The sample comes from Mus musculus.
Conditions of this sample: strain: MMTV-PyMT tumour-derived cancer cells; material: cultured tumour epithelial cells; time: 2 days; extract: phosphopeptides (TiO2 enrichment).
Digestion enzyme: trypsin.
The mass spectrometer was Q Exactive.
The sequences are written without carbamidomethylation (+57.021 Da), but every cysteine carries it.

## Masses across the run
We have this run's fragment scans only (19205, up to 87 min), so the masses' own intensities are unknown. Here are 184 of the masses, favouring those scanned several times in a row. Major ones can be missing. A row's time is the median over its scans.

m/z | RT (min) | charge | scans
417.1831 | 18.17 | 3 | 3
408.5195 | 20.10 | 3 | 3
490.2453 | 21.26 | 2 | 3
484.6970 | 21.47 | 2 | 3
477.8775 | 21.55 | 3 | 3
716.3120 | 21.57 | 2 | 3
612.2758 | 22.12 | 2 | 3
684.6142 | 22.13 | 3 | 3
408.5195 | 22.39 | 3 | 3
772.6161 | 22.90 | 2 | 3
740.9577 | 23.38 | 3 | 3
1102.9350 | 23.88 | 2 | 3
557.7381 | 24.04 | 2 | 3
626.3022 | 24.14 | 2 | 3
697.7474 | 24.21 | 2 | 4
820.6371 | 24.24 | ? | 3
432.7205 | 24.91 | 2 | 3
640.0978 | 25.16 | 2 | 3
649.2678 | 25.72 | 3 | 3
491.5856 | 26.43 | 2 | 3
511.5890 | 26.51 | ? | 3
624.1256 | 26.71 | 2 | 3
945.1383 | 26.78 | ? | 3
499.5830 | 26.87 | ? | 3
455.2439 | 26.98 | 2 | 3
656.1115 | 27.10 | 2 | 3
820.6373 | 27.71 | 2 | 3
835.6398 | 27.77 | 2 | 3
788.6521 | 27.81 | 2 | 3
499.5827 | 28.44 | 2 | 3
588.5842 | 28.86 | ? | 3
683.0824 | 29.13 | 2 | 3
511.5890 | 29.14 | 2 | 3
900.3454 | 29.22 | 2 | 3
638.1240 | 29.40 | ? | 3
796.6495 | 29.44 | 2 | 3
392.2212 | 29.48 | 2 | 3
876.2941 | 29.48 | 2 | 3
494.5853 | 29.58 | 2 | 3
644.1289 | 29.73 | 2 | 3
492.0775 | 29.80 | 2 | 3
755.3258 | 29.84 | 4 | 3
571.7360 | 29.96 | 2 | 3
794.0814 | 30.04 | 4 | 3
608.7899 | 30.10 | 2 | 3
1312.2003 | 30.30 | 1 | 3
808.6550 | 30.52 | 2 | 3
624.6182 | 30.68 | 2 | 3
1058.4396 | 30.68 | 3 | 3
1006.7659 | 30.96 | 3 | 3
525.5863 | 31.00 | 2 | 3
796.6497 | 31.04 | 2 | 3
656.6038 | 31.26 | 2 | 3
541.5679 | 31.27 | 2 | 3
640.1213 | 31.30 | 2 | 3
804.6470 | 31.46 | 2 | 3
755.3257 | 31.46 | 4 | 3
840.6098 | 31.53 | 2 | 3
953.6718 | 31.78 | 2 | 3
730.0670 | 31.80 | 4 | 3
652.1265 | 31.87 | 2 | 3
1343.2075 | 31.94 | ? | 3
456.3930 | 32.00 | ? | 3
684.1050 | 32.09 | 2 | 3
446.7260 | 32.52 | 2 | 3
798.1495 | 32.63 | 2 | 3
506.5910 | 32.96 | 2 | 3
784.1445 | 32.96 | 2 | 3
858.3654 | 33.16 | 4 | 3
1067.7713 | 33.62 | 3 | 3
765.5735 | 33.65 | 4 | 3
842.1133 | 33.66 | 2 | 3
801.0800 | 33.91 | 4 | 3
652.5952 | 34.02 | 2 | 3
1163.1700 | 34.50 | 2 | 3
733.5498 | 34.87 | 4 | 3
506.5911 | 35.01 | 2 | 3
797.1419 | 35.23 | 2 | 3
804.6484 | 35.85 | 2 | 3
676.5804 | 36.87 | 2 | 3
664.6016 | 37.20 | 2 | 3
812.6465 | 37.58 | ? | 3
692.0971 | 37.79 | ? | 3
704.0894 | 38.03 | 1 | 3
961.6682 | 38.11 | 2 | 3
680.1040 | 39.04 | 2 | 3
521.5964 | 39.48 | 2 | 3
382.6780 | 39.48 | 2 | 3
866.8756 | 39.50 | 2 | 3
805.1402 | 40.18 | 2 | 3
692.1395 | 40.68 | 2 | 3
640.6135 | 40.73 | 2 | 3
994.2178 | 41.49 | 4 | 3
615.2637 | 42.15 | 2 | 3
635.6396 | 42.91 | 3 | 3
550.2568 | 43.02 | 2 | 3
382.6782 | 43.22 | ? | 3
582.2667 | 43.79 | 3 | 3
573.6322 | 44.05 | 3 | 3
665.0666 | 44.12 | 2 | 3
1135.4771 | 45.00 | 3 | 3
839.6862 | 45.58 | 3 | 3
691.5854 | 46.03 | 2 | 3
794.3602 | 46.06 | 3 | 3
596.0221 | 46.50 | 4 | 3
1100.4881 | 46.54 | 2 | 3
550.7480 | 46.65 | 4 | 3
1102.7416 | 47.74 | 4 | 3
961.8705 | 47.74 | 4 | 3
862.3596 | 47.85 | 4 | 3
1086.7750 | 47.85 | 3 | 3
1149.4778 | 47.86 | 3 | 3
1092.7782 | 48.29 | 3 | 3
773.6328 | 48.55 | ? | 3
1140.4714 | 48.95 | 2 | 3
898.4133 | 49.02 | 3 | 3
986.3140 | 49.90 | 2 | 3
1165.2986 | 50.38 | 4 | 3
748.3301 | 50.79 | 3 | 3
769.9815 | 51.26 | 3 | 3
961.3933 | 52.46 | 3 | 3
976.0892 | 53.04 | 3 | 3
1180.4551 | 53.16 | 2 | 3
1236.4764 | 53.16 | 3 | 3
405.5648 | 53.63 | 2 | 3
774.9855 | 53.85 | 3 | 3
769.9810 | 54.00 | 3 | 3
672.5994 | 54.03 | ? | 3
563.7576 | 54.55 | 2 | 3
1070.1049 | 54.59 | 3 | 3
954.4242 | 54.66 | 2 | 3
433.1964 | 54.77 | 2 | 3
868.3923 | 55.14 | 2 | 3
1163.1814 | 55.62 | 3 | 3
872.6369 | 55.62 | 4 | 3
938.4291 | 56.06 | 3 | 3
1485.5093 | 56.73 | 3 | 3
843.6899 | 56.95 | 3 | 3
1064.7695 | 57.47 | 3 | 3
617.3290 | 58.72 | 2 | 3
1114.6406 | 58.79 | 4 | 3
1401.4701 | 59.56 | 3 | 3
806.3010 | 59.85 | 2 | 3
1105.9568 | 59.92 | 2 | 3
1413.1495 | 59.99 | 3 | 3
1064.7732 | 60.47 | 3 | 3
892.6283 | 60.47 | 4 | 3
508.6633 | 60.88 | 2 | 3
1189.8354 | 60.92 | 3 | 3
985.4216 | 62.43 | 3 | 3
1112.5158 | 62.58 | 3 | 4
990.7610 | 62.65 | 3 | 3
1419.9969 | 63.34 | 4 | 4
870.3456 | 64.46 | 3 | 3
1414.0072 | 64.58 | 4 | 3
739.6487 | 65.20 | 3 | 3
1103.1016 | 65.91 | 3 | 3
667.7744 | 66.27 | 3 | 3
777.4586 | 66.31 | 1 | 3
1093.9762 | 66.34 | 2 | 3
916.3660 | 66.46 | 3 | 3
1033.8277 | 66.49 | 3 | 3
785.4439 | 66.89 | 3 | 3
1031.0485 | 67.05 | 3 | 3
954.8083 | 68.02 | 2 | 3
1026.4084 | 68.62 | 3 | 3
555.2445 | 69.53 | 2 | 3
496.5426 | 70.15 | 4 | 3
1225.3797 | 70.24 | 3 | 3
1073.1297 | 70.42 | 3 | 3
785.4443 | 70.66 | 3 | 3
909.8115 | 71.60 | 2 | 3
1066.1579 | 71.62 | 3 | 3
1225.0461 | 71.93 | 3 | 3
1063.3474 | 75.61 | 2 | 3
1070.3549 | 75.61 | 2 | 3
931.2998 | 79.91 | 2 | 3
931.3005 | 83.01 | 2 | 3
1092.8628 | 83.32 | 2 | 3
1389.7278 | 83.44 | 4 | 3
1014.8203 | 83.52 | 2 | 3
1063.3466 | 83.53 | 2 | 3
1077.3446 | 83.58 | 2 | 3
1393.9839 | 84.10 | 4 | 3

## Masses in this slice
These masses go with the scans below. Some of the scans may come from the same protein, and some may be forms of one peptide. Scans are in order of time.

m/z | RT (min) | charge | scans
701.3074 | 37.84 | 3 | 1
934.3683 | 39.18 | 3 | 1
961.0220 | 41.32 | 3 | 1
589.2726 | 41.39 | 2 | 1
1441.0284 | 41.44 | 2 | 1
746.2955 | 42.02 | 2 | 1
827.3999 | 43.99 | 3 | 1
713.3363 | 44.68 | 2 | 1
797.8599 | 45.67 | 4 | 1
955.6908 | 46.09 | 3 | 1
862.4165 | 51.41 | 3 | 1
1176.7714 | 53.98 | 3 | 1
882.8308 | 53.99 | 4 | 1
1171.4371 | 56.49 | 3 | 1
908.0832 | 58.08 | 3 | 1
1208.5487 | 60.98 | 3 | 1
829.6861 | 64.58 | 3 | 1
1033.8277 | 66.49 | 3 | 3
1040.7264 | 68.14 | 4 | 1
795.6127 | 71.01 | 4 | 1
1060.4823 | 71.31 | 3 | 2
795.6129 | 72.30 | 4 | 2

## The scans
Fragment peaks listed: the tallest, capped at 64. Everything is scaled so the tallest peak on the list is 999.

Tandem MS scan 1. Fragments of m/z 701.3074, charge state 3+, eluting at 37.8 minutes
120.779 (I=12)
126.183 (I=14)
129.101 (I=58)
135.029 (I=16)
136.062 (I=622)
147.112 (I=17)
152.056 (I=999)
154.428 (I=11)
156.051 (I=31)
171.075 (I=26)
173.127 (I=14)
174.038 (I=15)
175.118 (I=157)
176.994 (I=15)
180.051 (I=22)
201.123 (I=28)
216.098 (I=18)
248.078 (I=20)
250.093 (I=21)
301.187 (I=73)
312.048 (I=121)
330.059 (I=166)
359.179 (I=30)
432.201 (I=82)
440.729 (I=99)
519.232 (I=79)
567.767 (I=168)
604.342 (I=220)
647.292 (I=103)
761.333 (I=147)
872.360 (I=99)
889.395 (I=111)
Peak labels: 175.12 is y1 +R; 432.20 is y3 +PC; 519.23 is y4 +S; 647.29 is y6 +GA; 761.33 is y7 +N; 889.40 is y8 +Q; 872.36 is y8-17; 216.10 is internal-GAS
Leading candidate: FRGS[Phospho]QEDLTVQNGASPCR
Confidence: 0.50
Could also be: FRGSQEDLT[Phospho]VQNGASPCR (0.40)
Positional isomers that this scan does not fully resolve.

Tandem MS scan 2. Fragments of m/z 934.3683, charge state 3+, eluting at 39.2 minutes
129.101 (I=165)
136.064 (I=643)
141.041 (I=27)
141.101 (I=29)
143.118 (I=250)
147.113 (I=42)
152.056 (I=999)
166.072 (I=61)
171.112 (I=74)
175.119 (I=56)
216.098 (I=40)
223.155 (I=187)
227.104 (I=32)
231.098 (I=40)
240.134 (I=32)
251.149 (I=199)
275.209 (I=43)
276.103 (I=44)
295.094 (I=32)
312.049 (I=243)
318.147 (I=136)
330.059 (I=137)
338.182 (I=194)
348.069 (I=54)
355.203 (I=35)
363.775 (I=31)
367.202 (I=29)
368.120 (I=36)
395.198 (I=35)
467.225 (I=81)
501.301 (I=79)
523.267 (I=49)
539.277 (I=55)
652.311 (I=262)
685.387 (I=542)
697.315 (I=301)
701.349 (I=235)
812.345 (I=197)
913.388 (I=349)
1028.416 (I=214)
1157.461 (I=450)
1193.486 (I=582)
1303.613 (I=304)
Peak labels: 175.12 is y1 +R; 338.18 is y2 +Y; 467.23 is y3 +E; 697.32 is y5 +TE; 812.35 is y6 +D; 913.39 is y7 +T; 1028.42 is y8 +D; 1157.46 is y9 +E; 171.11 is b2 +GL; 318.15 is b3 +M[Oxidation]; 1193.49 is y21-98^2+; 143.12 is a2; 276.10 is internal-M[Oxidation]AG
Leading candidate: GLM[Oxidation]AGGRPEGQYS[Phospho]EDEDTDTEEYR
Confidence: 0.90

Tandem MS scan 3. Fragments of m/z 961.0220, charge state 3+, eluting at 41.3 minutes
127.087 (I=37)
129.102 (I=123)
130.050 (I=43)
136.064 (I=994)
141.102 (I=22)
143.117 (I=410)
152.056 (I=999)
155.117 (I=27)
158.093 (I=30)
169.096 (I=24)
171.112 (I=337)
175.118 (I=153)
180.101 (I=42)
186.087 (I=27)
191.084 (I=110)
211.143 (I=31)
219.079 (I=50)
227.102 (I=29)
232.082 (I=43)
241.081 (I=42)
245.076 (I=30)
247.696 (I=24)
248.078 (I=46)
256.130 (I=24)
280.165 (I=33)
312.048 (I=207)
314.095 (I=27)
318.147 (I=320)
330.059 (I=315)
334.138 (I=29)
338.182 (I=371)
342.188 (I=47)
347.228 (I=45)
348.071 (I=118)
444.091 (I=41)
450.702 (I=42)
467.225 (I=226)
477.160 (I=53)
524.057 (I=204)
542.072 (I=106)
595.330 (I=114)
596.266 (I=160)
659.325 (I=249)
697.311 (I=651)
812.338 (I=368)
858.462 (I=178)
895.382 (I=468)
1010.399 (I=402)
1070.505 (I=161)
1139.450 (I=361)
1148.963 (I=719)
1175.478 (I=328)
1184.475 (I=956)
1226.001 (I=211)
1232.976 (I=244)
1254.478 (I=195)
Against scan 2, this peptide measures about 79.96 Da heavier. The peaks in common include scan 2's b2, b3, y1, y2, y3, y5 and y6.
Peak labels: 175.12 is y1 +R; 338.18 is y2 +Y; 467.23 is y3 +E; 596.27 is y4 +E; 697.31 is y5 +T; 812.34 is y6 +D; 171.11 is b2 +GL; 318.15 is b3 +M[Oxidation]; 659.33 is b7; 1070.51 is b11; 158.09 is y1-17; 895.38 is y7-98; 1010.40 is y8-98; 1139.45 is y9-98; 1254.48 is y10-98; 595.33 is b7-64; 143.12 is a2; 186.09 is internal-GQ; 191.08 is internal-M[Oxidation]A-28; 219.08 is internal-M[Oxidation]A; 227.10 is internal-PE; 245.08 is internal-ED; 342.19 is internal-AGGR
Leading candidate: GLM[Oxidation]AGGRPEGQYS[Phospho]EDEDT[Phospho]DTEEYR
Confidence: 0.75
Could also be: GLM[Oxidation]AGGRPEGQY[Phospho]SEDEDT[Phospho]DTEEYR (0.20)
Positional isomers that this scan does not fully resolve.

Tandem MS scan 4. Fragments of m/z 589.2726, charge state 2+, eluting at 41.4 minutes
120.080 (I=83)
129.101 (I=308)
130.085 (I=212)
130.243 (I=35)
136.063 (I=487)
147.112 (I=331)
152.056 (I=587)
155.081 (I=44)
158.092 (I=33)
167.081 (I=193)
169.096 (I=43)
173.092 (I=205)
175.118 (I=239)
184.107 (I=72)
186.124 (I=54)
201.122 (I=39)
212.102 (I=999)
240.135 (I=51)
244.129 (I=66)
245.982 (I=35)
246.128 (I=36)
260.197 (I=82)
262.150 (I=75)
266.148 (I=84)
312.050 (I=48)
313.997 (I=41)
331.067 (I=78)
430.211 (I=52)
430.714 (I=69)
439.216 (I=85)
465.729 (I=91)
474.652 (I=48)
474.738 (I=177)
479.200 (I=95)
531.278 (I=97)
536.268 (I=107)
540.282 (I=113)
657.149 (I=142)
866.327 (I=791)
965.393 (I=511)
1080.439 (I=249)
Peak labels: no assignments
Leading candidate: no confident match

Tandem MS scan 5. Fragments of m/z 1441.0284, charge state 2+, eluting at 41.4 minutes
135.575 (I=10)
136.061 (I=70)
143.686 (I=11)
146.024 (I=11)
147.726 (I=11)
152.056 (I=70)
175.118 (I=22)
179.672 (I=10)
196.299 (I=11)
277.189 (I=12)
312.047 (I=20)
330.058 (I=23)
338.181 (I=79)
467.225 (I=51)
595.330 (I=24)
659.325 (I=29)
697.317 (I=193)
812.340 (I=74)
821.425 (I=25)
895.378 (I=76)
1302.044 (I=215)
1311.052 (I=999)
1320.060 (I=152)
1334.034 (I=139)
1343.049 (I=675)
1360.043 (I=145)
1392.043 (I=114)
Relative to scan 2, the neutral mass is about 79.96 Da heavier. Shared peaks include that scan's y1, y2, y3, y5 and y6.
Peak labels: 175.12 is y1 +R; 338.18 is y2 +Y; 467.23 is y3 +E; 697.32 is y5 +TE; 812.34 is y6 +D; 659.33 is b7; 895.38 is y7-98; 595.33 is b7-64; 821.43 is b9-64; 1392.04 is prec-98^2+
Leading candidate: GLM[Oxidation]AGGRPEGQYS[Phospho]EDEDT[Phospho]DTEEYR
Confidence: 0.60
Could also be: GLM[Oxidation]AGGRPEGQY[Phospho]SEDEDT[Phospho]DTEEYR (0.20); GLM[Oxidation]AGGRPEGQY[Phospho]S[Phospho]EDEDTDTEEYR (0.05)
Positional isomers that this scan does not fully resolve.

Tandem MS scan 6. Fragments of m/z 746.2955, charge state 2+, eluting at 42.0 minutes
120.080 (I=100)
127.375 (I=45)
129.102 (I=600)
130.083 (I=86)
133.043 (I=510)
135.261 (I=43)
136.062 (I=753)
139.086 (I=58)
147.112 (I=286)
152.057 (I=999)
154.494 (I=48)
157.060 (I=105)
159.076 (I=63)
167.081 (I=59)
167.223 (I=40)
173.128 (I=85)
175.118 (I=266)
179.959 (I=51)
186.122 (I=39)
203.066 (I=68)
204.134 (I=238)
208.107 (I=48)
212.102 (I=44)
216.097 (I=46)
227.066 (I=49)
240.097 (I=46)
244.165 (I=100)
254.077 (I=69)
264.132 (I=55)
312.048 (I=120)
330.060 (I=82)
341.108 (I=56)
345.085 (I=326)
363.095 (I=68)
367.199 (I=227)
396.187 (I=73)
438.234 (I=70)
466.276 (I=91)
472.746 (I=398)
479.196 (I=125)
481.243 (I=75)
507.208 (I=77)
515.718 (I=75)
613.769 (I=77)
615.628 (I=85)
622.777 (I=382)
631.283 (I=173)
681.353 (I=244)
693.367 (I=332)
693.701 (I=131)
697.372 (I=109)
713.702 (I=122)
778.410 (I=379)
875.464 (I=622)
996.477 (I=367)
Peak labels: 147.11 is y1 +K; 204.13 is y2 +G; 367.20 is y3 +Y; 481.24 is y4 +N; 681.35 is y6 +SL; 778.41 is y7 +P; 875.46 is y8 +P; 438.23 is y8^2+; 203.07 is b2 +DS; 363.10 is b3 +C; 129.10 is y1-18; 186.12 is y2-18; 472.75 is y9-98^2+; 345.09 is b3-18; 133.04 is immonium C(cam)
Leading candidate: DSCSS[Phospho]PPSLNYGK
Confidence: 0.85
Could also be: DSCS[Phospho]SPPSLNYGK (0.10)
Positional isomers that this scan does not fully resolve.

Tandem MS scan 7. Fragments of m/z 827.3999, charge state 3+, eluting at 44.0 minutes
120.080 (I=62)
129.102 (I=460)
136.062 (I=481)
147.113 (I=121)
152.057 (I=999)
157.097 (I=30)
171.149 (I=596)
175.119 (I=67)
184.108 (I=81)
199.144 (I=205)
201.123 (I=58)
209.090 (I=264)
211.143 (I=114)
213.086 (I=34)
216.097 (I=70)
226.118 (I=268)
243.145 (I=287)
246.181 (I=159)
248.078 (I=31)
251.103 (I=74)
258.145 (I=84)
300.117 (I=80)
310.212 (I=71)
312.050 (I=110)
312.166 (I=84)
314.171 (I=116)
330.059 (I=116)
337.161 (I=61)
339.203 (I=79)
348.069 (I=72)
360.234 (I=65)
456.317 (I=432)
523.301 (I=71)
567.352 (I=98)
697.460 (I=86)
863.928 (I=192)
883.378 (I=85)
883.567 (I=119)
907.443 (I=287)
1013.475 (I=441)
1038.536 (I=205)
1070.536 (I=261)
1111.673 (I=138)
Peak labels: 147.11 is y1 +K; 246.18 is y2 +V; 456.32 is y4 +PI; 697.46 is y6 +IQ; 883.57 is y8 +SV; 1111.67 is y10 +DL; 243.15 is b2 +NK; 129.10 is y1-18; 567.35 is y5-17; 1070.54 is y21-98^2+; 226.12 is b2-17; 312.17 is b3-98; 310.21 is internal-PIV; 339.20 is internal-IQP
Leading candidate: NKS[Phospho]TSSAM[Oxidation]GGSHQDLSVIQPIVK
Confidence: 0.30
Could also be: NKSTSSAM[Oxidation]GGS[Phospho]HQDLSVIQPIVK (0.20); NKSTS[Phospho]SAM[Oxidation]GGSHQDLSVIQPIVK (0.15); NKSTSS[Phospho]AM[Oxidation]GGSHQDLSVIQPIVK (0.15); anything else (0.20)
Positional isomers that this scan does not fully resolve.

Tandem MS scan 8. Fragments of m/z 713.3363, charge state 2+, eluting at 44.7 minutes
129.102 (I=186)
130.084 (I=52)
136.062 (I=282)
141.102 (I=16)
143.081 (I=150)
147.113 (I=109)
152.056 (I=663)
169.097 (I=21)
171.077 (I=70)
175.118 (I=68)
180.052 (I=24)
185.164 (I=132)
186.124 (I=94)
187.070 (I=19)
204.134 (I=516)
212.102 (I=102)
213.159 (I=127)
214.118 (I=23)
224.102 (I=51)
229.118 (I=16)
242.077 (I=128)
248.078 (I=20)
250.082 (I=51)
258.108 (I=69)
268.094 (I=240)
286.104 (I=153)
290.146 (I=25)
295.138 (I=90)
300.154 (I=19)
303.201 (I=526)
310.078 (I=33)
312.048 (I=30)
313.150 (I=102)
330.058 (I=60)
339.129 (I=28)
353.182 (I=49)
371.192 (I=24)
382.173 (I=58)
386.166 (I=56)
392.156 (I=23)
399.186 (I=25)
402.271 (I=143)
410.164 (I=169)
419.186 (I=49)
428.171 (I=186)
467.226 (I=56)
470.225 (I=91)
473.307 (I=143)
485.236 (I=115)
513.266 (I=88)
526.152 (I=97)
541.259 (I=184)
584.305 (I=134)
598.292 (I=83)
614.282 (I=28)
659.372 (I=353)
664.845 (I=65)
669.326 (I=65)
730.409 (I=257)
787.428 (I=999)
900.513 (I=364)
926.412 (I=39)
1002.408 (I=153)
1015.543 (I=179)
Peak labels: 147.11 is y1 +K; 204.13 is y2 +G; 303.20 is y3 +V; 402.27 is y4 +V; 473.31 is y5 +A; 659.37 is y7 +GE; 730.41 is y8 +A; 787.43 is y9 +G; 900.51 is y10 +L; 1015.54 is y11 +D; 143.08 is b2 +AA; 310.08 is b3 +S[Phospho]; 526.15 is b5 +TD; 129.10 is y1-18; 130.08 is y1-17; 186.12 is y2-18; 212.10 is b3-98; 313.15 is b4-98; 541.26 is b6-98; 926.41 is b11-98; 187.07 is internal-GE; 229.12 is internal-DL; 258.11 is internal-AGE; 300.15 is internal-EAV
Leading candidate: AAS[Phospho]TDLGAGEAVVGK
Confidence: 0.98

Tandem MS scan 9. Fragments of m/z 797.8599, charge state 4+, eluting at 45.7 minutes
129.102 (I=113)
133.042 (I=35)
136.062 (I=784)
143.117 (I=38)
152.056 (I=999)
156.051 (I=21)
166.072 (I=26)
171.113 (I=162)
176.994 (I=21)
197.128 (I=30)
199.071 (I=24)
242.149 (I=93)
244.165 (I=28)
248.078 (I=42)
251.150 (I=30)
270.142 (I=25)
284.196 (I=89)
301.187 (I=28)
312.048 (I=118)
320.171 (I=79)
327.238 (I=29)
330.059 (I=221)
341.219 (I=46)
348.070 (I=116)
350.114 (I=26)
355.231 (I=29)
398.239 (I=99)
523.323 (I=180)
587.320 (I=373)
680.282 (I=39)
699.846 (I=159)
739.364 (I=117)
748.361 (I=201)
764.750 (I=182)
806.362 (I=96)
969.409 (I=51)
Peak labels: 587.32 is y5; 171.11 is b2 +LG; 284.20 is b3 +L; 355.23 is b4 +A; 129.10 is y1-18; 523.32 is y5-64; 806.36 is y14-98^2+; 143.12 is a2; 327.24 is a4; 133.04 is immonium C(cam)
Leading candidate: LGLAVIHGEAQCTELDM[Oxidation]DDGRHS[Phospho]PPM[Oxidation]VK
Confidence: 0.55
Could also be: anything else (0.45)

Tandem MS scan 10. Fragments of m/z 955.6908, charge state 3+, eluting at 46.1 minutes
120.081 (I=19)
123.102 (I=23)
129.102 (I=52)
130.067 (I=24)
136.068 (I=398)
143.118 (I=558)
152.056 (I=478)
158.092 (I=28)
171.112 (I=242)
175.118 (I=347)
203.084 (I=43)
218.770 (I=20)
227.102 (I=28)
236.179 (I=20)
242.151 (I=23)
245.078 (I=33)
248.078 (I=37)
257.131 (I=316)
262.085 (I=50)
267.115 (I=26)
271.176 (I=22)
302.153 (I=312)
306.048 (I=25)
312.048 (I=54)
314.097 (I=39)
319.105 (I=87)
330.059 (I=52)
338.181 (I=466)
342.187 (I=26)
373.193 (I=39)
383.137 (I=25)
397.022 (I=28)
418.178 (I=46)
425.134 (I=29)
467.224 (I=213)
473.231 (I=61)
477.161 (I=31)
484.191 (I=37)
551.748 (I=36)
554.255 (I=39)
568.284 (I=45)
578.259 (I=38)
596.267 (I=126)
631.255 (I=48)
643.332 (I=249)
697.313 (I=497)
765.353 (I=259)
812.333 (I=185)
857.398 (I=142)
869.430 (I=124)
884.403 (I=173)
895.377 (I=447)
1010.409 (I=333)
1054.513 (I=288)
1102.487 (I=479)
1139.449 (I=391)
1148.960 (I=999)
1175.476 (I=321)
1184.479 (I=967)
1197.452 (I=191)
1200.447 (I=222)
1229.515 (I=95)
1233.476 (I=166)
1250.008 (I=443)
Against scan 2, the neutral mass is about 63.97 Da heavier. Recurring here: that scan's b2, y1, y2, y3, y5 and y6.
Peak labels: 175.12 is y1 +R; 338.18 is y2 +Y; 467.22 is y3 +E; 596.27 is y4 +E; 697.31 is y5 +T; 812.33 is y6 +D; 171.11 is b2 +GL; 302.15 is b3 +M; 373.19 is b4 +A; 643.33 is b7 +GGR; 869.43 is b9 +PE; 1054.51 is b11 +GQ; 158.09 is y1-17; 578.26 is y4-18; 895.38 is y7-98; 1010.41 is y8-98; 1139.45 is y9-98; 1233.48 is y21-98^2+; 143.12 is a2; 203.08 is internal-MA; 227.10 is internal-PE; 245.08 is internal-ED; 342.19 is internal-AGGR
Leading candidate: GLMAGGRPEGQYS[Phospho]EDEDT[Phospho]DTEEYR
Confidence: 0.80
Could also be: GLMAGGRPEGQY[Phospho]SEDEDT[Phospho]DTEEYR (0.15)
Positional isomers that this scan does not fully resolve.

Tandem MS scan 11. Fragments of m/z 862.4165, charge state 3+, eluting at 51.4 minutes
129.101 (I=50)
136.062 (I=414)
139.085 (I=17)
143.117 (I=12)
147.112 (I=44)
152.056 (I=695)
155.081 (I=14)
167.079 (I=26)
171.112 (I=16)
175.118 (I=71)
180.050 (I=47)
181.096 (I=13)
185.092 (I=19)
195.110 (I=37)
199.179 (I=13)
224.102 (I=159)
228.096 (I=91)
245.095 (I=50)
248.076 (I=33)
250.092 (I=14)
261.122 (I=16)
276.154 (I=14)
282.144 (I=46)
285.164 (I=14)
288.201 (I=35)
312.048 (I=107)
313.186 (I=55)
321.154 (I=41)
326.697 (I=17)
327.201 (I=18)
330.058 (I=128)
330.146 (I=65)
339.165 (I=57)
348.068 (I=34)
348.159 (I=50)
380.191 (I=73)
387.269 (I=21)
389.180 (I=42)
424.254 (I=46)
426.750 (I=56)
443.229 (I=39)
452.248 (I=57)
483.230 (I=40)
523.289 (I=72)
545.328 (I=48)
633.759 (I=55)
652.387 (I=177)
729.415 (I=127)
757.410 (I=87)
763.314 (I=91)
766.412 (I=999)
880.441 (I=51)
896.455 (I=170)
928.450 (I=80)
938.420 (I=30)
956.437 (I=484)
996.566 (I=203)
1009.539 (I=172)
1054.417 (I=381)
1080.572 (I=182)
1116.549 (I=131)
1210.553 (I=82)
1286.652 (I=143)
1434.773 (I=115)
Peak labels: 175.12 is y1 +R; 288.20 is y2 +L; 387.27 is y3 +V; 652.39 is y6 +GAH; 326.70 is y6^2+; 896.46 is y8 +ED; 1009.54 is y9 +L; 1080.57 is y10 +A; 1434.77 is y14; 766.41 is y15^2+ +P; 285.16 is b2 +RQ; 1054.42 is b9; 757.41 is y15-18^2+; 483.23 is b4-98; 956.44 is b9-98; 143.12 is internal-GL-28; 167.08 is internal-PS-18; 171.11 is internal-GL; 185.09 is internal-PS; 195.11 is internal-PP; 282.14 is internal-PPS; 339.17 is internal-PPSG; 452.25 is internal-PPSGL; 523.29 is internal-PPSGLA
Leading candidate: RQES[Phospho]GSSLEPPSGLALEDGAHVLR
Confidence: 0.40
Could also be: RQESGS[Phospho]SLEPPSGLALEDGAHVLR (0.25); RQESGSS[Phospho]LEPPSGLALEDGAHVLR (0.25)
Positional isomers that this scan does not fully resolve.

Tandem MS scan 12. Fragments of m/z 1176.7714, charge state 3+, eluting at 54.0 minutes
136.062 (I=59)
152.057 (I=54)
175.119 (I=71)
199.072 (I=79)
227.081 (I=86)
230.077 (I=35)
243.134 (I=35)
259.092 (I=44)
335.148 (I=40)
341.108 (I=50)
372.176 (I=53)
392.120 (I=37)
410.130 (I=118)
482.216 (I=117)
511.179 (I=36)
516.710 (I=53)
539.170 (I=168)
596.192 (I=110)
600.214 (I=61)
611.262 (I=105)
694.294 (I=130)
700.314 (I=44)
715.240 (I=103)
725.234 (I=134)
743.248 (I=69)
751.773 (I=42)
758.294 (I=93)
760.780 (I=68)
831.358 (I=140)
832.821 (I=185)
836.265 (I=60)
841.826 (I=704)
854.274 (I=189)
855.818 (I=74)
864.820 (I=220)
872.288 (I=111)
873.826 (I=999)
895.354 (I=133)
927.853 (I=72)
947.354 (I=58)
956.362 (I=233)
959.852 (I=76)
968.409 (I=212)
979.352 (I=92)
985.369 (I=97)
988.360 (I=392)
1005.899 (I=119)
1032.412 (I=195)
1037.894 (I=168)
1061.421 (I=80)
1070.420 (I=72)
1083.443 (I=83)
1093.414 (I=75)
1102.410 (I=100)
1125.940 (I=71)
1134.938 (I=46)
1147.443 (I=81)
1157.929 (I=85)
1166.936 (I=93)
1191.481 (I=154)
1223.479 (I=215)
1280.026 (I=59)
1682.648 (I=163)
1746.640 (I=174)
Peak labels: 175.12 is y1 +R; 335.15 is y2 +C; 482.22 is y3 +F; 611.26 is y4 +E; 758.29 is y5 +M[Oxidation]; 895.35 is y6 +H; 1032.41 is y7 +H; 516.71 is y7^2+; 1147.44 is y8 +D; 760.78 is y11^2+ +EED; 1746.64 is y13 +PE; 873.83 is y13^2+; 959.85 is y15^2+ +GD; 988.36 is y16^2+ +G; 1037.89 is y17^2+ +V; 1102.41 is y18^2+ +E; 1166.94 is y19^2+ +E; 1223.48 is y20^2+ +L; 1280.03 is y21^2+ +I; 694.29 is y5-64; 831.36 is y6-64; 968.41 is y7-64; 1083.44 is y8-64; 751.77 is y11-18^2+; 1682.65 is y13-64; 841.83 is y13-64^2+; 864.82 is y13-18^2+; 927.85 is y15-64^2+; 956.36 is y16-64^2+; 979.35 is y16-18^2+; 1005.90 is y17-64^2+; 1070.42 is y18-64^2+; 1093.41 is y18-18^2+; 1134.94 is y19-64^2+; 1157.93 is y19-18^2+; 1191.48 is y20-64^2+; 341.11 is b3-18; 743.25 is b7-98; 872.29 is b8-98; 985.37 is b9-98; 230.08 is internal-DN; 243.13 is internal-EI; 259.09 is internal-EE; 372.18 is internal-EEI; 600.21 is internal-PEEED; 715.24 is internal-PEEEDD
Leading candidate: EDNS[Phospho]EGEEILEEVGGDPEEEDDHHM[Oxidation]EFCR
Confidence: 0.99

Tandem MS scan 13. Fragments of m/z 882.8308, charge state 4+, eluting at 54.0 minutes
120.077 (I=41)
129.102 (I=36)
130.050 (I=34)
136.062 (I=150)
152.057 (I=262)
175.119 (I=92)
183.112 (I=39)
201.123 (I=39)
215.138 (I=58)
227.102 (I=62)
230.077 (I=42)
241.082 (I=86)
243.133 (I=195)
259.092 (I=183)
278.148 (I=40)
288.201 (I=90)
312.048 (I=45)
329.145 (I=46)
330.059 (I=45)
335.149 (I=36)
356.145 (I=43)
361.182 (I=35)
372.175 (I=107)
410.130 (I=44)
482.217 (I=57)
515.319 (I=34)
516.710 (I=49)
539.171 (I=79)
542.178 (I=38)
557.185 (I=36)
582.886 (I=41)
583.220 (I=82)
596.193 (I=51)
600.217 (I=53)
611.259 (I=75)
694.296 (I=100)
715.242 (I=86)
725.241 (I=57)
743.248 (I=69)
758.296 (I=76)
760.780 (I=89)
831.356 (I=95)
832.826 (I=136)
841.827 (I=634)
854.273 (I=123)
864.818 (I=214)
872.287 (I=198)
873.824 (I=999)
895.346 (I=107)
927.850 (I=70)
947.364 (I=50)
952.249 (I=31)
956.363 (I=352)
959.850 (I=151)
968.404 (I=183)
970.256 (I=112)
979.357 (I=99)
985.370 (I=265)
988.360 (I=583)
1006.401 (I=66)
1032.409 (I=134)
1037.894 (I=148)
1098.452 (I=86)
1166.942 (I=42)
Same neutral mass as scan 12, at another charge and at about the same time. Recurring here: that scan's y7, y7^2+, y11^2+, y13^2+, y15^2+, y16^2+, y17^2+ and y19^2+.
Peak labels: 175.12 is y1 +R; 335.15 is y2 +C; 482.22 is y3 +F; 611.26 is y4 +E; 758.30 is y5 +M[Oxidation]; 895.35 is y6 +H; 1032.41 is y7 +H; 516.71 is y7^2+; 760.78 is y11^2+; 873.82 is y13^2+ +PE; 582.89 is y13^3+; 959.85 is y15^2+ +GD; 988.36 is y16^2+ +G; 1037.89 is y17^2+ +V; 1166.94 is y19^2+ +EE; 694.30 is y5-64; 831.36 is y6-64; 841.83 is y13-64^2+; 864.82 is y13-18^2+; 927.85 is y15-64^2+; 956.36 is y16-64^2+; 979.36 is y16-18^2+; 557.19 is b5-98; 743.25 is b7-98; 872.29 is b8-98; 952.25 is b8-18; 985.37 is b9-98; 1098.45 is b10-98; 215.14 is internal-EI-28; 227.10 is internal-PE; 230.08 is internal-DN; 241.08 is internal-EE-18; 243.13 is internal-EI; 259.09 is internal-EE; 329.15 is internal-VGGD; 356.15 is internal-PEE; 372.18 is internal-EEI; 600.22 is internal-PEEED; 715.24 is internal-PEEEDD; 583.22 is y13^3+ iso1
Leading candidate: EDNS[Phospho]EGEEILEEVGGDPEEEDDHHM[Oxidation]EFCR
Confidence: 0.99

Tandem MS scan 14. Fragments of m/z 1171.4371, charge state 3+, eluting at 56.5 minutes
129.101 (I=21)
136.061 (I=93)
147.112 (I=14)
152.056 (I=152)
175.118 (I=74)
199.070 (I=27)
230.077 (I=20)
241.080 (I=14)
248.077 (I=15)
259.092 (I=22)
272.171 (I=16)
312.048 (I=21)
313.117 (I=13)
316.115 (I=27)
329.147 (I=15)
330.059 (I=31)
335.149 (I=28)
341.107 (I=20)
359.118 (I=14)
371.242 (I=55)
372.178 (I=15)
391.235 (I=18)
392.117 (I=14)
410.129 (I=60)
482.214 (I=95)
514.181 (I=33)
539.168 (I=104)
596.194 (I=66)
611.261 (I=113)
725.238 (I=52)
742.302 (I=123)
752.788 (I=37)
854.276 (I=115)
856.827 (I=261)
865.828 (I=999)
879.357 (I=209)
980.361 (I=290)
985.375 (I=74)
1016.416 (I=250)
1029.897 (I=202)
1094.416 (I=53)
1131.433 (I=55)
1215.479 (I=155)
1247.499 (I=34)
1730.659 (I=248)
Relative to scan 12, this peptide measures about 16.00 Da lighter. Shared peaks include scan 12's y1, y2, y3 and y4. Shifted by that mass, divided by the ion's charge: scan 12's y5 to 742.30, y6 to 879.36, y7 to 1016.42, y8 to 1131.43, y11^2+ to 752.79.
Peak labels: 175.12 is y1 +R; 335.15 is y2 +C; 482.21 is y3 +F; 611.26 is y4 +E; 742.30 is y5 +M; 879.36 is y6 +H; 1016.42 is y7 +H; 1131.43 is y8 +D; 752.79 is y11^2+ +EED; 1730.66 is y13 +PE; 865.83 is y13^2+; 980.36 is y16^2+ +GGD; 1029.90 is y17^2+ +V; 1094.42 is y18^2+ +E; 1215.48 is y20^2+ +LE; 359.12 is b3 +EDN; 856.83 is y13-18^2+; 341.11 is b3-18; 985.38 is b9-98; 230.08 is internal-DN; 241.08 is internal-EE-18; 259.09 is internal-EE; 316.12 is internal-EGE; 329.15 is internal-VGGD; 372.18 is internal-EEI
Leading candidate: EDNS[Phospho]EGEEILEEVGGDPEEEDDHHMEFCR
Confidence: 0.99

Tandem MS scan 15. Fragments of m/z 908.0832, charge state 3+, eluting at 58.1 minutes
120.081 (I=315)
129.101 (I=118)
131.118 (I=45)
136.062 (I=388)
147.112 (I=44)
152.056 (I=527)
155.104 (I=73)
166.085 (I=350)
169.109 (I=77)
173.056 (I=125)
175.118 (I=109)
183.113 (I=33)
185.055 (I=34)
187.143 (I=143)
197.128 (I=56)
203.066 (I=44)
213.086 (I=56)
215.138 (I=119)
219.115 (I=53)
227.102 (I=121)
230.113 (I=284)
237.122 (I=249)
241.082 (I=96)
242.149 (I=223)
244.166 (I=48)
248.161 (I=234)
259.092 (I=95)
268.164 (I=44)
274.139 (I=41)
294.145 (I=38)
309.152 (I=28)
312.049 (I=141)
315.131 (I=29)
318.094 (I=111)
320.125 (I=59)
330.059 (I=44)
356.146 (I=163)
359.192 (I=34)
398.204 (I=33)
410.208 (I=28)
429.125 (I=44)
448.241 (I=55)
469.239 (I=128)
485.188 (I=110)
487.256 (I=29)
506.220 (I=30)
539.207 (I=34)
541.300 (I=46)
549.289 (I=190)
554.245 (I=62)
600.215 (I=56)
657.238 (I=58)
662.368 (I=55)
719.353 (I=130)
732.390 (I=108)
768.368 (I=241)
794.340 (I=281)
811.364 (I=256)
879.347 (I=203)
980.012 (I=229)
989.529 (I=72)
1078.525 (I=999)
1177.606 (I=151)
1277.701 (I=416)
Peak labels: 147.11 is y1 +K; 248.16 is y2 +T; 448.24 is y4 +AE; 549.29 is y5 +T; 662.37 is y6 +L; 1277.70 is y11; 1078.53 is y18^2+; 242.15 is b2 +IQ; 359.19 is y3-18; 398.20 is b4-98; 469.24 is b5-98
Leading candidate: IQS[Phospho]SAPQEEEEHPYELLLTAETK
Confidence: 0.50
Could also be: IQSS[Phospho]APQEEEEHPYELLLTAETK (0.40)
Positional isomers that this scan does not fully resolve.

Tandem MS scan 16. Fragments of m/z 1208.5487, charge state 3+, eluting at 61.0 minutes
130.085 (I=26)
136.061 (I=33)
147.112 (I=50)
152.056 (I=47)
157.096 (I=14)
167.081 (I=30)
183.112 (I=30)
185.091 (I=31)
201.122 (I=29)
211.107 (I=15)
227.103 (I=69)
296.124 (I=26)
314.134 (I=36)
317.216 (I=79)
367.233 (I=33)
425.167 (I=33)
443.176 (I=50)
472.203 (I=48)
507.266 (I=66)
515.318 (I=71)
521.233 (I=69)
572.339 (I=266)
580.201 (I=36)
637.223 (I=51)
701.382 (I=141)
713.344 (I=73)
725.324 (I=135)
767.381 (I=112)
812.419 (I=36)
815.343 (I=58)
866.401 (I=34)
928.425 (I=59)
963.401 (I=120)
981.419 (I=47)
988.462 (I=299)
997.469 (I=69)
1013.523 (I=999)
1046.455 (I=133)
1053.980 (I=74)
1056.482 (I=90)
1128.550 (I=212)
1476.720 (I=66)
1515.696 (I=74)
Peak labels: no assignments
Leading candidate: no peptide assigned

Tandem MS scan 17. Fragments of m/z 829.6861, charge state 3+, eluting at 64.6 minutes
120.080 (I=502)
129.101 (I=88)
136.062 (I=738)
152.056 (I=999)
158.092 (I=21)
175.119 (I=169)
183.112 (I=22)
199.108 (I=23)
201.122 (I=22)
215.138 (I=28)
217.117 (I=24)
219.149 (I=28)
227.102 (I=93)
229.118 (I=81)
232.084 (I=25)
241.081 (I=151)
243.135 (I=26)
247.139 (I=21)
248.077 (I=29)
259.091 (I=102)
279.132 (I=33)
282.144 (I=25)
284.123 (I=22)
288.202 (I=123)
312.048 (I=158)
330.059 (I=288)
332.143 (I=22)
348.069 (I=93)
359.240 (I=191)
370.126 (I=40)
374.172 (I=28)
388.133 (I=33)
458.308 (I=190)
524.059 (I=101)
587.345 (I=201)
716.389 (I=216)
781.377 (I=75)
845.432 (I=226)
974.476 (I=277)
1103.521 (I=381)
Peak labels: 175.12 is y1 +R; 288.20 is y2 +L; 359.24 is y3 +A; 458.31 is y4 +V; 587.35 is y5 +E; 716.39 is y6 +E; 845.43 is y7 +E; 974.48 is y8 +E; 1103.52 is y9 +E; 243.14 is b2 +EL; 158.09 is y1-17; 282.14 is b3-18; 215.14 is a2; 199.11 is internal-PE-28; 201.12 is internal-VE-28; 227.10 is internal-PE; 229.12 is internal-VE; 241.08 is internal-EE-18; 259.09 is internal-EE; 284.12 is internal-EGP; 370.13 is internal-EEE-18; 374.17 is internal-PEF; 388.13 is internal-EEE; 120.08 is immonium F
Leading candidate: ELGDS[Phospho]SGEGPEFVEEEEEVALR
Confidence: 0.45
Could also be: ELGDSS[Phospho]GEGPEFVEEEEEVALR (0.40)
Positional isomers that this scan does not fully resolve.

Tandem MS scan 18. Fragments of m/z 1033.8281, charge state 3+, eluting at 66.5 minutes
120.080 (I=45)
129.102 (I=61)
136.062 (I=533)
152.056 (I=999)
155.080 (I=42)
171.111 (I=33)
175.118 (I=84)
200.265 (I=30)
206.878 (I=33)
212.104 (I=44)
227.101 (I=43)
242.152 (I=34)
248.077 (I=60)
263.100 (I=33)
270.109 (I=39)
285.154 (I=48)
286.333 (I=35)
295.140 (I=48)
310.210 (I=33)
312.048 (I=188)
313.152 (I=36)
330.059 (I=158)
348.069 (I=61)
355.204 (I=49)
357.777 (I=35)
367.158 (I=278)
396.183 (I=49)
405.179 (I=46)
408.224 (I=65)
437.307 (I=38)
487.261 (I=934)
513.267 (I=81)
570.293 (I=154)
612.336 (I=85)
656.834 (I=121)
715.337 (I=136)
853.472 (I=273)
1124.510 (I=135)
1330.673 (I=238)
Peak labels: 175.12 is y1 +R; 487.26 is y5; 171.11 is b2 +VA; 513.27 is b6; 612.34 is b7 +V; 853.47 is b9 +QL; 570.29 is y6-98; 1330.67 is y14-98; 212.10 is internal-PGG; 270.11 is internal-PGD; 285.15 is internal-GVQ; 313.15 is internal-TPGG; 367.16 is internal-PPGD; 120.08 is immonium F
Leading candidate: VALGDGVQLPPGDYSTTPGGTLFSTT[Phospho]PGGTR
Confidence: 0.75
Could also be: VALGDGVQLPPGDYSTTPGGTLFS[Phospho]TTPGGTR (0.10); anything else (0.15)
Positional isomers that this scan does not fully resolve.

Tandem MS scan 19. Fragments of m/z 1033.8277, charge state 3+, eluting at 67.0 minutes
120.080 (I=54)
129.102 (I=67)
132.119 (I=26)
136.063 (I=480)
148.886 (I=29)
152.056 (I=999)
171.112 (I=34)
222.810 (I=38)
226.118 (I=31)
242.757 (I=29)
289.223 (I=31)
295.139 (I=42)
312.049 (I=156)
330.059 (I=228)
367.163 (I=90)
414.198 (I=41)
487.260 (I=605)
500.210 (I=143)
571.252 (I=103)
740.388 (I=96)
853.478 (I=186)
Peak labels: 487.26 is y5; 171.11 is b2 +VA; 740.39 is b8; 853.48 is b9 +L; 367.16 is internal-PPGD; 120.08 is immonium F
Leading candidate: VALGDGVQLPPGDYSTTPGGTLFSTT[Phospho]PGGTR
Confidence: 0.20
Could also be: VALGDGVQLPPGDYSTTPGGTLFS[Phospho]TTPGGTR (0.20); VALGDGVQLPPGDYSTT[Phospho]PGGTLFSTTPGGTR (0.05); VALGDGVQLPPGDYSTTPGGTLFST[Phospho]TPGGTR (0.05); anything else (0.50)
Positional isomers that this scan does not fully resolve.

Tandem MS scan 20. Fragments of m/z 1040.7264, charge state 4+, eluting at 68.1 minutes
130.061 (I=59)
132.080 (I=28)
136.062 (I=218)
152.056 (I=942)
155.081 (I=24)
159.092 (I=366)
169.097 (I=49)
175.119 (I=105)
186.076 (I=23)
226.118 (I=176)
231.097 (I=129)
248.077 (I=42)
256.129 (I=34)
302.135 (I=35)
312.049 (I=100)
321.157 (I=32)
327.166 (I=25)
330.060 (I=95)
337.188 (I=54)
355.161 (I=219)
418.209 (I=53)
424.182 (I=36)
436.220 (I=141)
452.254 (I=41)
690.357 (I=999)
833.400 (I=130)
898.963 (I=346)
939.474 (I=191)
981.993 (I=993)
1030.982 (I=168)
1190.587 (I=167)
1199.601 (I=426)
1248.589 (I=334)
Peak labels: 175.12 is y1 +R; 690.36 is y6; 898.96 is y16^2+; 1030.98 is y18^2+ +PS[Phospho]; 231.10 is b2 +TE; 302.14 is b3 +A; 939.47 is b10; 981.99 is y18-98^2+; 1248.59 is y23-98^2+; 155.08 is internal-PG; 169.10 is internal-AP; 226.12 is internal-PQ; 256.13 is internal-PAS; 327.17 is internal-APAS; 337.19 is internal-APAP; 355.16 is internal-PQE; 159.09 is immonium W
Leading candidate: TEAPAPASTIPQESWPGPTT[Phospho]PS[Phospho]PTSRPPWAVDPAFAER
Confidence: 0.40
Could also be: TEAPAPASTIPQESWPGPT[Phospho]TPS[Phospho]PTSRPPWAVDPAFAER (0.10); TEAPAPASTIPQES[Phospho]WPGPTTPS[Phospho]PTSRPPWAVDPAFAER (0.05); anything else (0.45)
Positional isomers that this scan does not fully resolve.

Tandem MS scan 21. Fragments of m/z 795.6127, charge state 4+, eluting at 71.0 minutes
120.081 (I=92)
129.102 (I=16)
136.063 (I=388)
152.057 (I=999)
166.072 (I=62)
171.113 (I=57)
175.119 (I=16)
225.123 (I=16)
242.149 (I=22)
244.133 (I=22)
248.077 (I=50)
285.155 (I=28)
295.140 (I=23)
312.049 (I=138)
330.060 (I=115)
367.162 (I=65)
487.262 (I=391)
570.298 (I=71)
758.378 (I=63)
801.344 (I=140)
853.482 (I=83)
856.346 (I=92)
Peak labels: 175.12 is y1 +R; 487.26 is y5; 244.13 is y5^2+; 856.35 is y8 +STT[Phospho]; 171.11 is b2 +VA; 853.48 is b9; 570.30 is y6-98; 758.38 is y8-98; 242.15 is internal-ALG; 285.16 is internal-GVQ; 367.16 is internal-PPGD; 120.08 is immonium F
Leading candidate: VALGDGVQLPPGDYSTT[Phospho]PGGTLFSTT[Phospho]PGGTR
Confidence: 0.25
Could also be: VALGDGVQLPPGDYS[Phospho]TTPGGTLFSTT[Phospho]PGGTR (0.10); VALGDGVQLPPGDYST[Phospho]TPGGTLFSTT[Phospho]PGGTR (0.05); VALGDGVQLPPGDYSTTPGGT[Phospho]LFSTT[Phospho]PGGTR (0.05); anything else (0.55)
Positional isomers that this scan does not fully resolve.

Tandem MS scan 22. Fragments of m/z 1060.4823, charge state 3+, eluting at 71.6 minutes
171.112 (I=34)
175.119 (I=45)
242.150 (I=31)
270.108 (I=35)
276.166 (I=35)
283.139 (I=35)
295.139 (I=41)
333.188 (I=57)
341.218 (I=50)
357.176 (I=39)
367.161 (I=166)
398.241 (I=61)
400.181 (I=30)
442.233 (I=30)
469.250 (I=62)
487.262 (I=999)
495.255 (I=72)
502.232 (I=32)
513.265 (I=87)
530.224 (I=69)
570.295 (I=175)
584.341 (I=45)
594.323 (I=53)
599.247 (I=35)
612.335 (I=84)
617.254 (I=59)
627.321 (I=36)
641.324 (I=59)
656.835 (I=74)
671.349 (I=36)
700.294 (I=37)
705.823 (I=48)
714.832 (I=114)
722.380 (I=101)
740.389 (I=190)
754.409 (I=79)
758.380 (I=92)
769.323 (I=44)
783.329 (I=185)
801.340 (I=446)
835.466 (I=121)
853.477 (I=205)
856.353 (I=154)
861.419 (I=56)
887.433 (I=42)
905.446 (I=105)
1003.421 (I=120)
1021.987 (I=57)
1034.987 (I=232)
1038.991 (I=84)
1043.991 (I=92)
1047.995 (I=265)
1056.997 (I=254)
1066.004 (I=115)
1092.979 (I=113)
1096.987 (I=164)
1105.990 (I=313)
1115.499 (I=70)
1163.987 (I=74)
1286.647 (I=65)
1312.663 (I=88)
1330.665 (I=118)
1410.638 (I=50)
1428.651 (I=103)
Peak labels: 175.12 is y1 +R; 276.17 is y2 +T; 333.19 is y3 +G; 487.26 is y5 +PG; 769.32 is y7 +TT[Phospho]; 856.35 is y8 +S; 1003.42 is y9 +F; 1428.65 is y14; 714.83 is y14^2+; 1163.99 is y22^2+; 171.11 is b2 +VA; 341.22 is b4 +LG; 513.27 is b6 +DG; 612.34 is b7 +V; 740.39 is b8 +Q; 853.48 is b9 +L; 469.25 is y5-18; 570.30 is y6-98; 671.35 is y7-98; 758.38 is y8-98; 905.45 is y9-98; 1330.67 is y14-98; 1410.64 is y14-18; 705.82 is y14-18^2+; 495.26 is b6-18; 594.32 is b7-18; 722.38 is b8-18; 835.47 is b9-18; 584.34 is a7; 242.15 is internal-QL; 270.11 is internal-PGD; 357.18 is internal-ALGD; 367.16 is internal-PPGD; 398.24 is internal-GVQL; 400.18 is internal-DGVQ; 530.22 is internal-PPGDY; 617.25 is internal-PPGDYS
Leading candidate: VALGDGVQLPPGDYSTT[Phospho]PGGTLFSTT[Phospho]PGGTR
Confidence: 0.40
Could also be: VALGDGVQLPPGDYS[Phospho]TTPGGTLFSTT[Phospho]PGGTR (0.35); VALGDGVQLPPGDYST[Phospho]TPGGTLFSTT[Phospho]PGGTR (0.10); VALGDGVQLPPGDY[Phospho]STTPGGTLFSTT[Phospho]PGGTR (0.05)
Positional isomers that this scan does not fully resolve.

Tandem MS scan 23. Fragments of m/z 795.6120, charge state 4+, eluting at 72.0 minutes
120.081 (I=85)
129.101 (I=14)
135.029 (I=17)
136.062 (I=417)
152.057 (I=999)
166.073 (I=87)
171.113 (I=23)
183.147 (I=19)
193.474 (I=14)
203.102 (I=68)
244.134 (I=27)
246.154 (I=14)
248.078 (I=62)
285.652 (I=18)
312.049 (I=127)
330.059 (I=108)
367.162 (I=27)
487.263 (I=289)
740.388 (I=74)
Peak labels: 487.26 is y5; 244.13 is y5^2+; 171.11 is b2 +VA; 740.39 is b8; 285.65 is y6-98^2+; 367.16 is internal-PPGD; 120.08 is immonium F
Leading candidate: VALGDGVQLPPGDYSTT[Phospho]PGGTLFSTT[Phospho]PGGTR
Confidence: 0.20
Could also be: VALGDGVQLPPGDYS[Phospho]TTPGGTLFSTT[Phospho]PGGTR (0.10); VALGDGVQLPPGDYST[Phospho]TPGGTLFSTT[Phospho]PGGTR (0.05); anything else (0.65)
Positional isomers that this scan does not fully resolve.

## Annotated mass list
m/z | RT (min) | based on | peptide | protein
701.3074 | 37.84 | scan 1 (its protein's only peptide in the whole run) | FRGS[Phospho]QEDLTVQNGASPCR (site uncertain) | Inpp5e (rests on one peptide)
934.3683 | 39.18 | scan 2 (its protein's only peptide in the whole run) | GLM[Oxidation]AGGRPEGQYS[Phospho]EDEDTDTEEYR | Ric8a (rests on one peptide)
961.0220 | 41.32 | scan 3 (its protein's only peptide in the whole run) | GLM[Oxidation]AGGRPEGQYS[Phospho]EDEDT[Phospho]DTEEYR (site uncertain) | Ric8a (rests on one peptide)
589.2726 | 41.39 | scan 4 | unknown | -
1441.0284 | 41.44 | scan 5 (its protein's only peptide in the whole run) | GLM[Oxidation]AGGRPEGQYS[Phospho]EDEDT[Phospho]DTEEYR (site uncertain) | Ric8a (rests on one peptide)
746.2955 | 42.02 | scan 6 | DSCSS[Phospho]PPSLNYGK (site uncertain) | Shroom2
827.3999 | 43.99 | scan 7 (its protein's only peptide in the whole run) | NKS[Phospho]TSSAM[Oxidation]GGSHQDLSVIQPIVK (only a guess) | Rab3ip, if the peptide is right (rests on one peptide)
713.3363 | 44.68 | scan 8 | AAS[Phospho]TDLGAGEAVVGK | R3hdm1
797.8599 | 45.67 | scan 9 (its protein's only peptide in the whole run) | LGLAVIHGEAQCTELDM[Oxidation]DDGRHS[Phospho]PPM[Oxidation]VK (uncertain) | Prpsap1, if the peptide is right (rests on one peptide)
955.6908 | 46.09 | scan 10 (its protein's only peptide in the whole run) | GLMAGGRPEGQYS[Phospho]EDEDT[Phospho]DTEEYR (site uncertain) | Ric8a (rests on one peptide)
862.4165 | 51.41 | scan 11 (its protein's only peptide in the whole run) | RQES[Phospho]GSSLEPPSGLALEDGAHVLR (site uncertain) | Trappc10 (rests on one peptide)
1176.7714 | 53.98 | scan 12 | EDNS[Phospho]EGEEILEEVGGDPEEEDDHHM[Oxidation]EFCR | Chd4
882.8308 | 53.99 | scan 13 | EDNS[Phospho]EGEEILEEVGGDPEEEDDHHM[Oxidation]EFCR | Chd4
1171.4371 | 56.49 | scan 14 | EDNS[Phospho]EGEEILEEVGGDPEEEDDHHMEFCR | Chd4
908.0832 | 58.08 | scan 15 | IQS[Phospho]SAPQEEEEHPYELLLTAETK (site uncertain) | Anks1a
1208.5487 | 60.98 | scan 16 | unknown | -
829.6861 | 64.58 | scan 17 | ELGDS[Phospho]SGEGPEFVEEEEEVALR (site uncertain) | Chd4
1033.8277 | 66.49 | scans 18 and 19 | VALGDGVQLPPGDYSTTPGGTLFSTT[Phospho]PGGTR (site uncertain) | Eif4ebp1
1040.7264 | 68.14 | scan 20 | TEAPAPASTIPQESWPGPTT[Phospho]PS[Phospho]PTSRPPWAVDPAFAER (only a guess) | Pdlim7, if the peptide is right
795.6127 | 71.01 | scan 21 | VALGDGVQLPPGDYSTT[Phospho]PGGTLFSTT[Phospho]PGGTR (only a guess) | Eif4ebp1, if the peptide is right
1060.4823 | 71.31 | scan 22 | VALGDGVQLPPGDYSTT[Phospho]PGGTLFSTT[Phospho]PGGTR (site uncertain) | Eif4ebp1
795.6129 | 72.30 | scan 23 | VALGDGVQLPPGDYSTT[Phospho]PGGTLFSTT[Phospho]PGGTR (only a guess) | Eif4ebp1, if the peptide is right

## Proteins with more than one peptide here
- Scans 12, 13, 14 and 17: 2 peptides of Chromodomain-helicase-DNA-binding protein 4 (Chd4, Q6PDQ2). These scans cover residues 74-95 and 418-446 of its 1915 residues.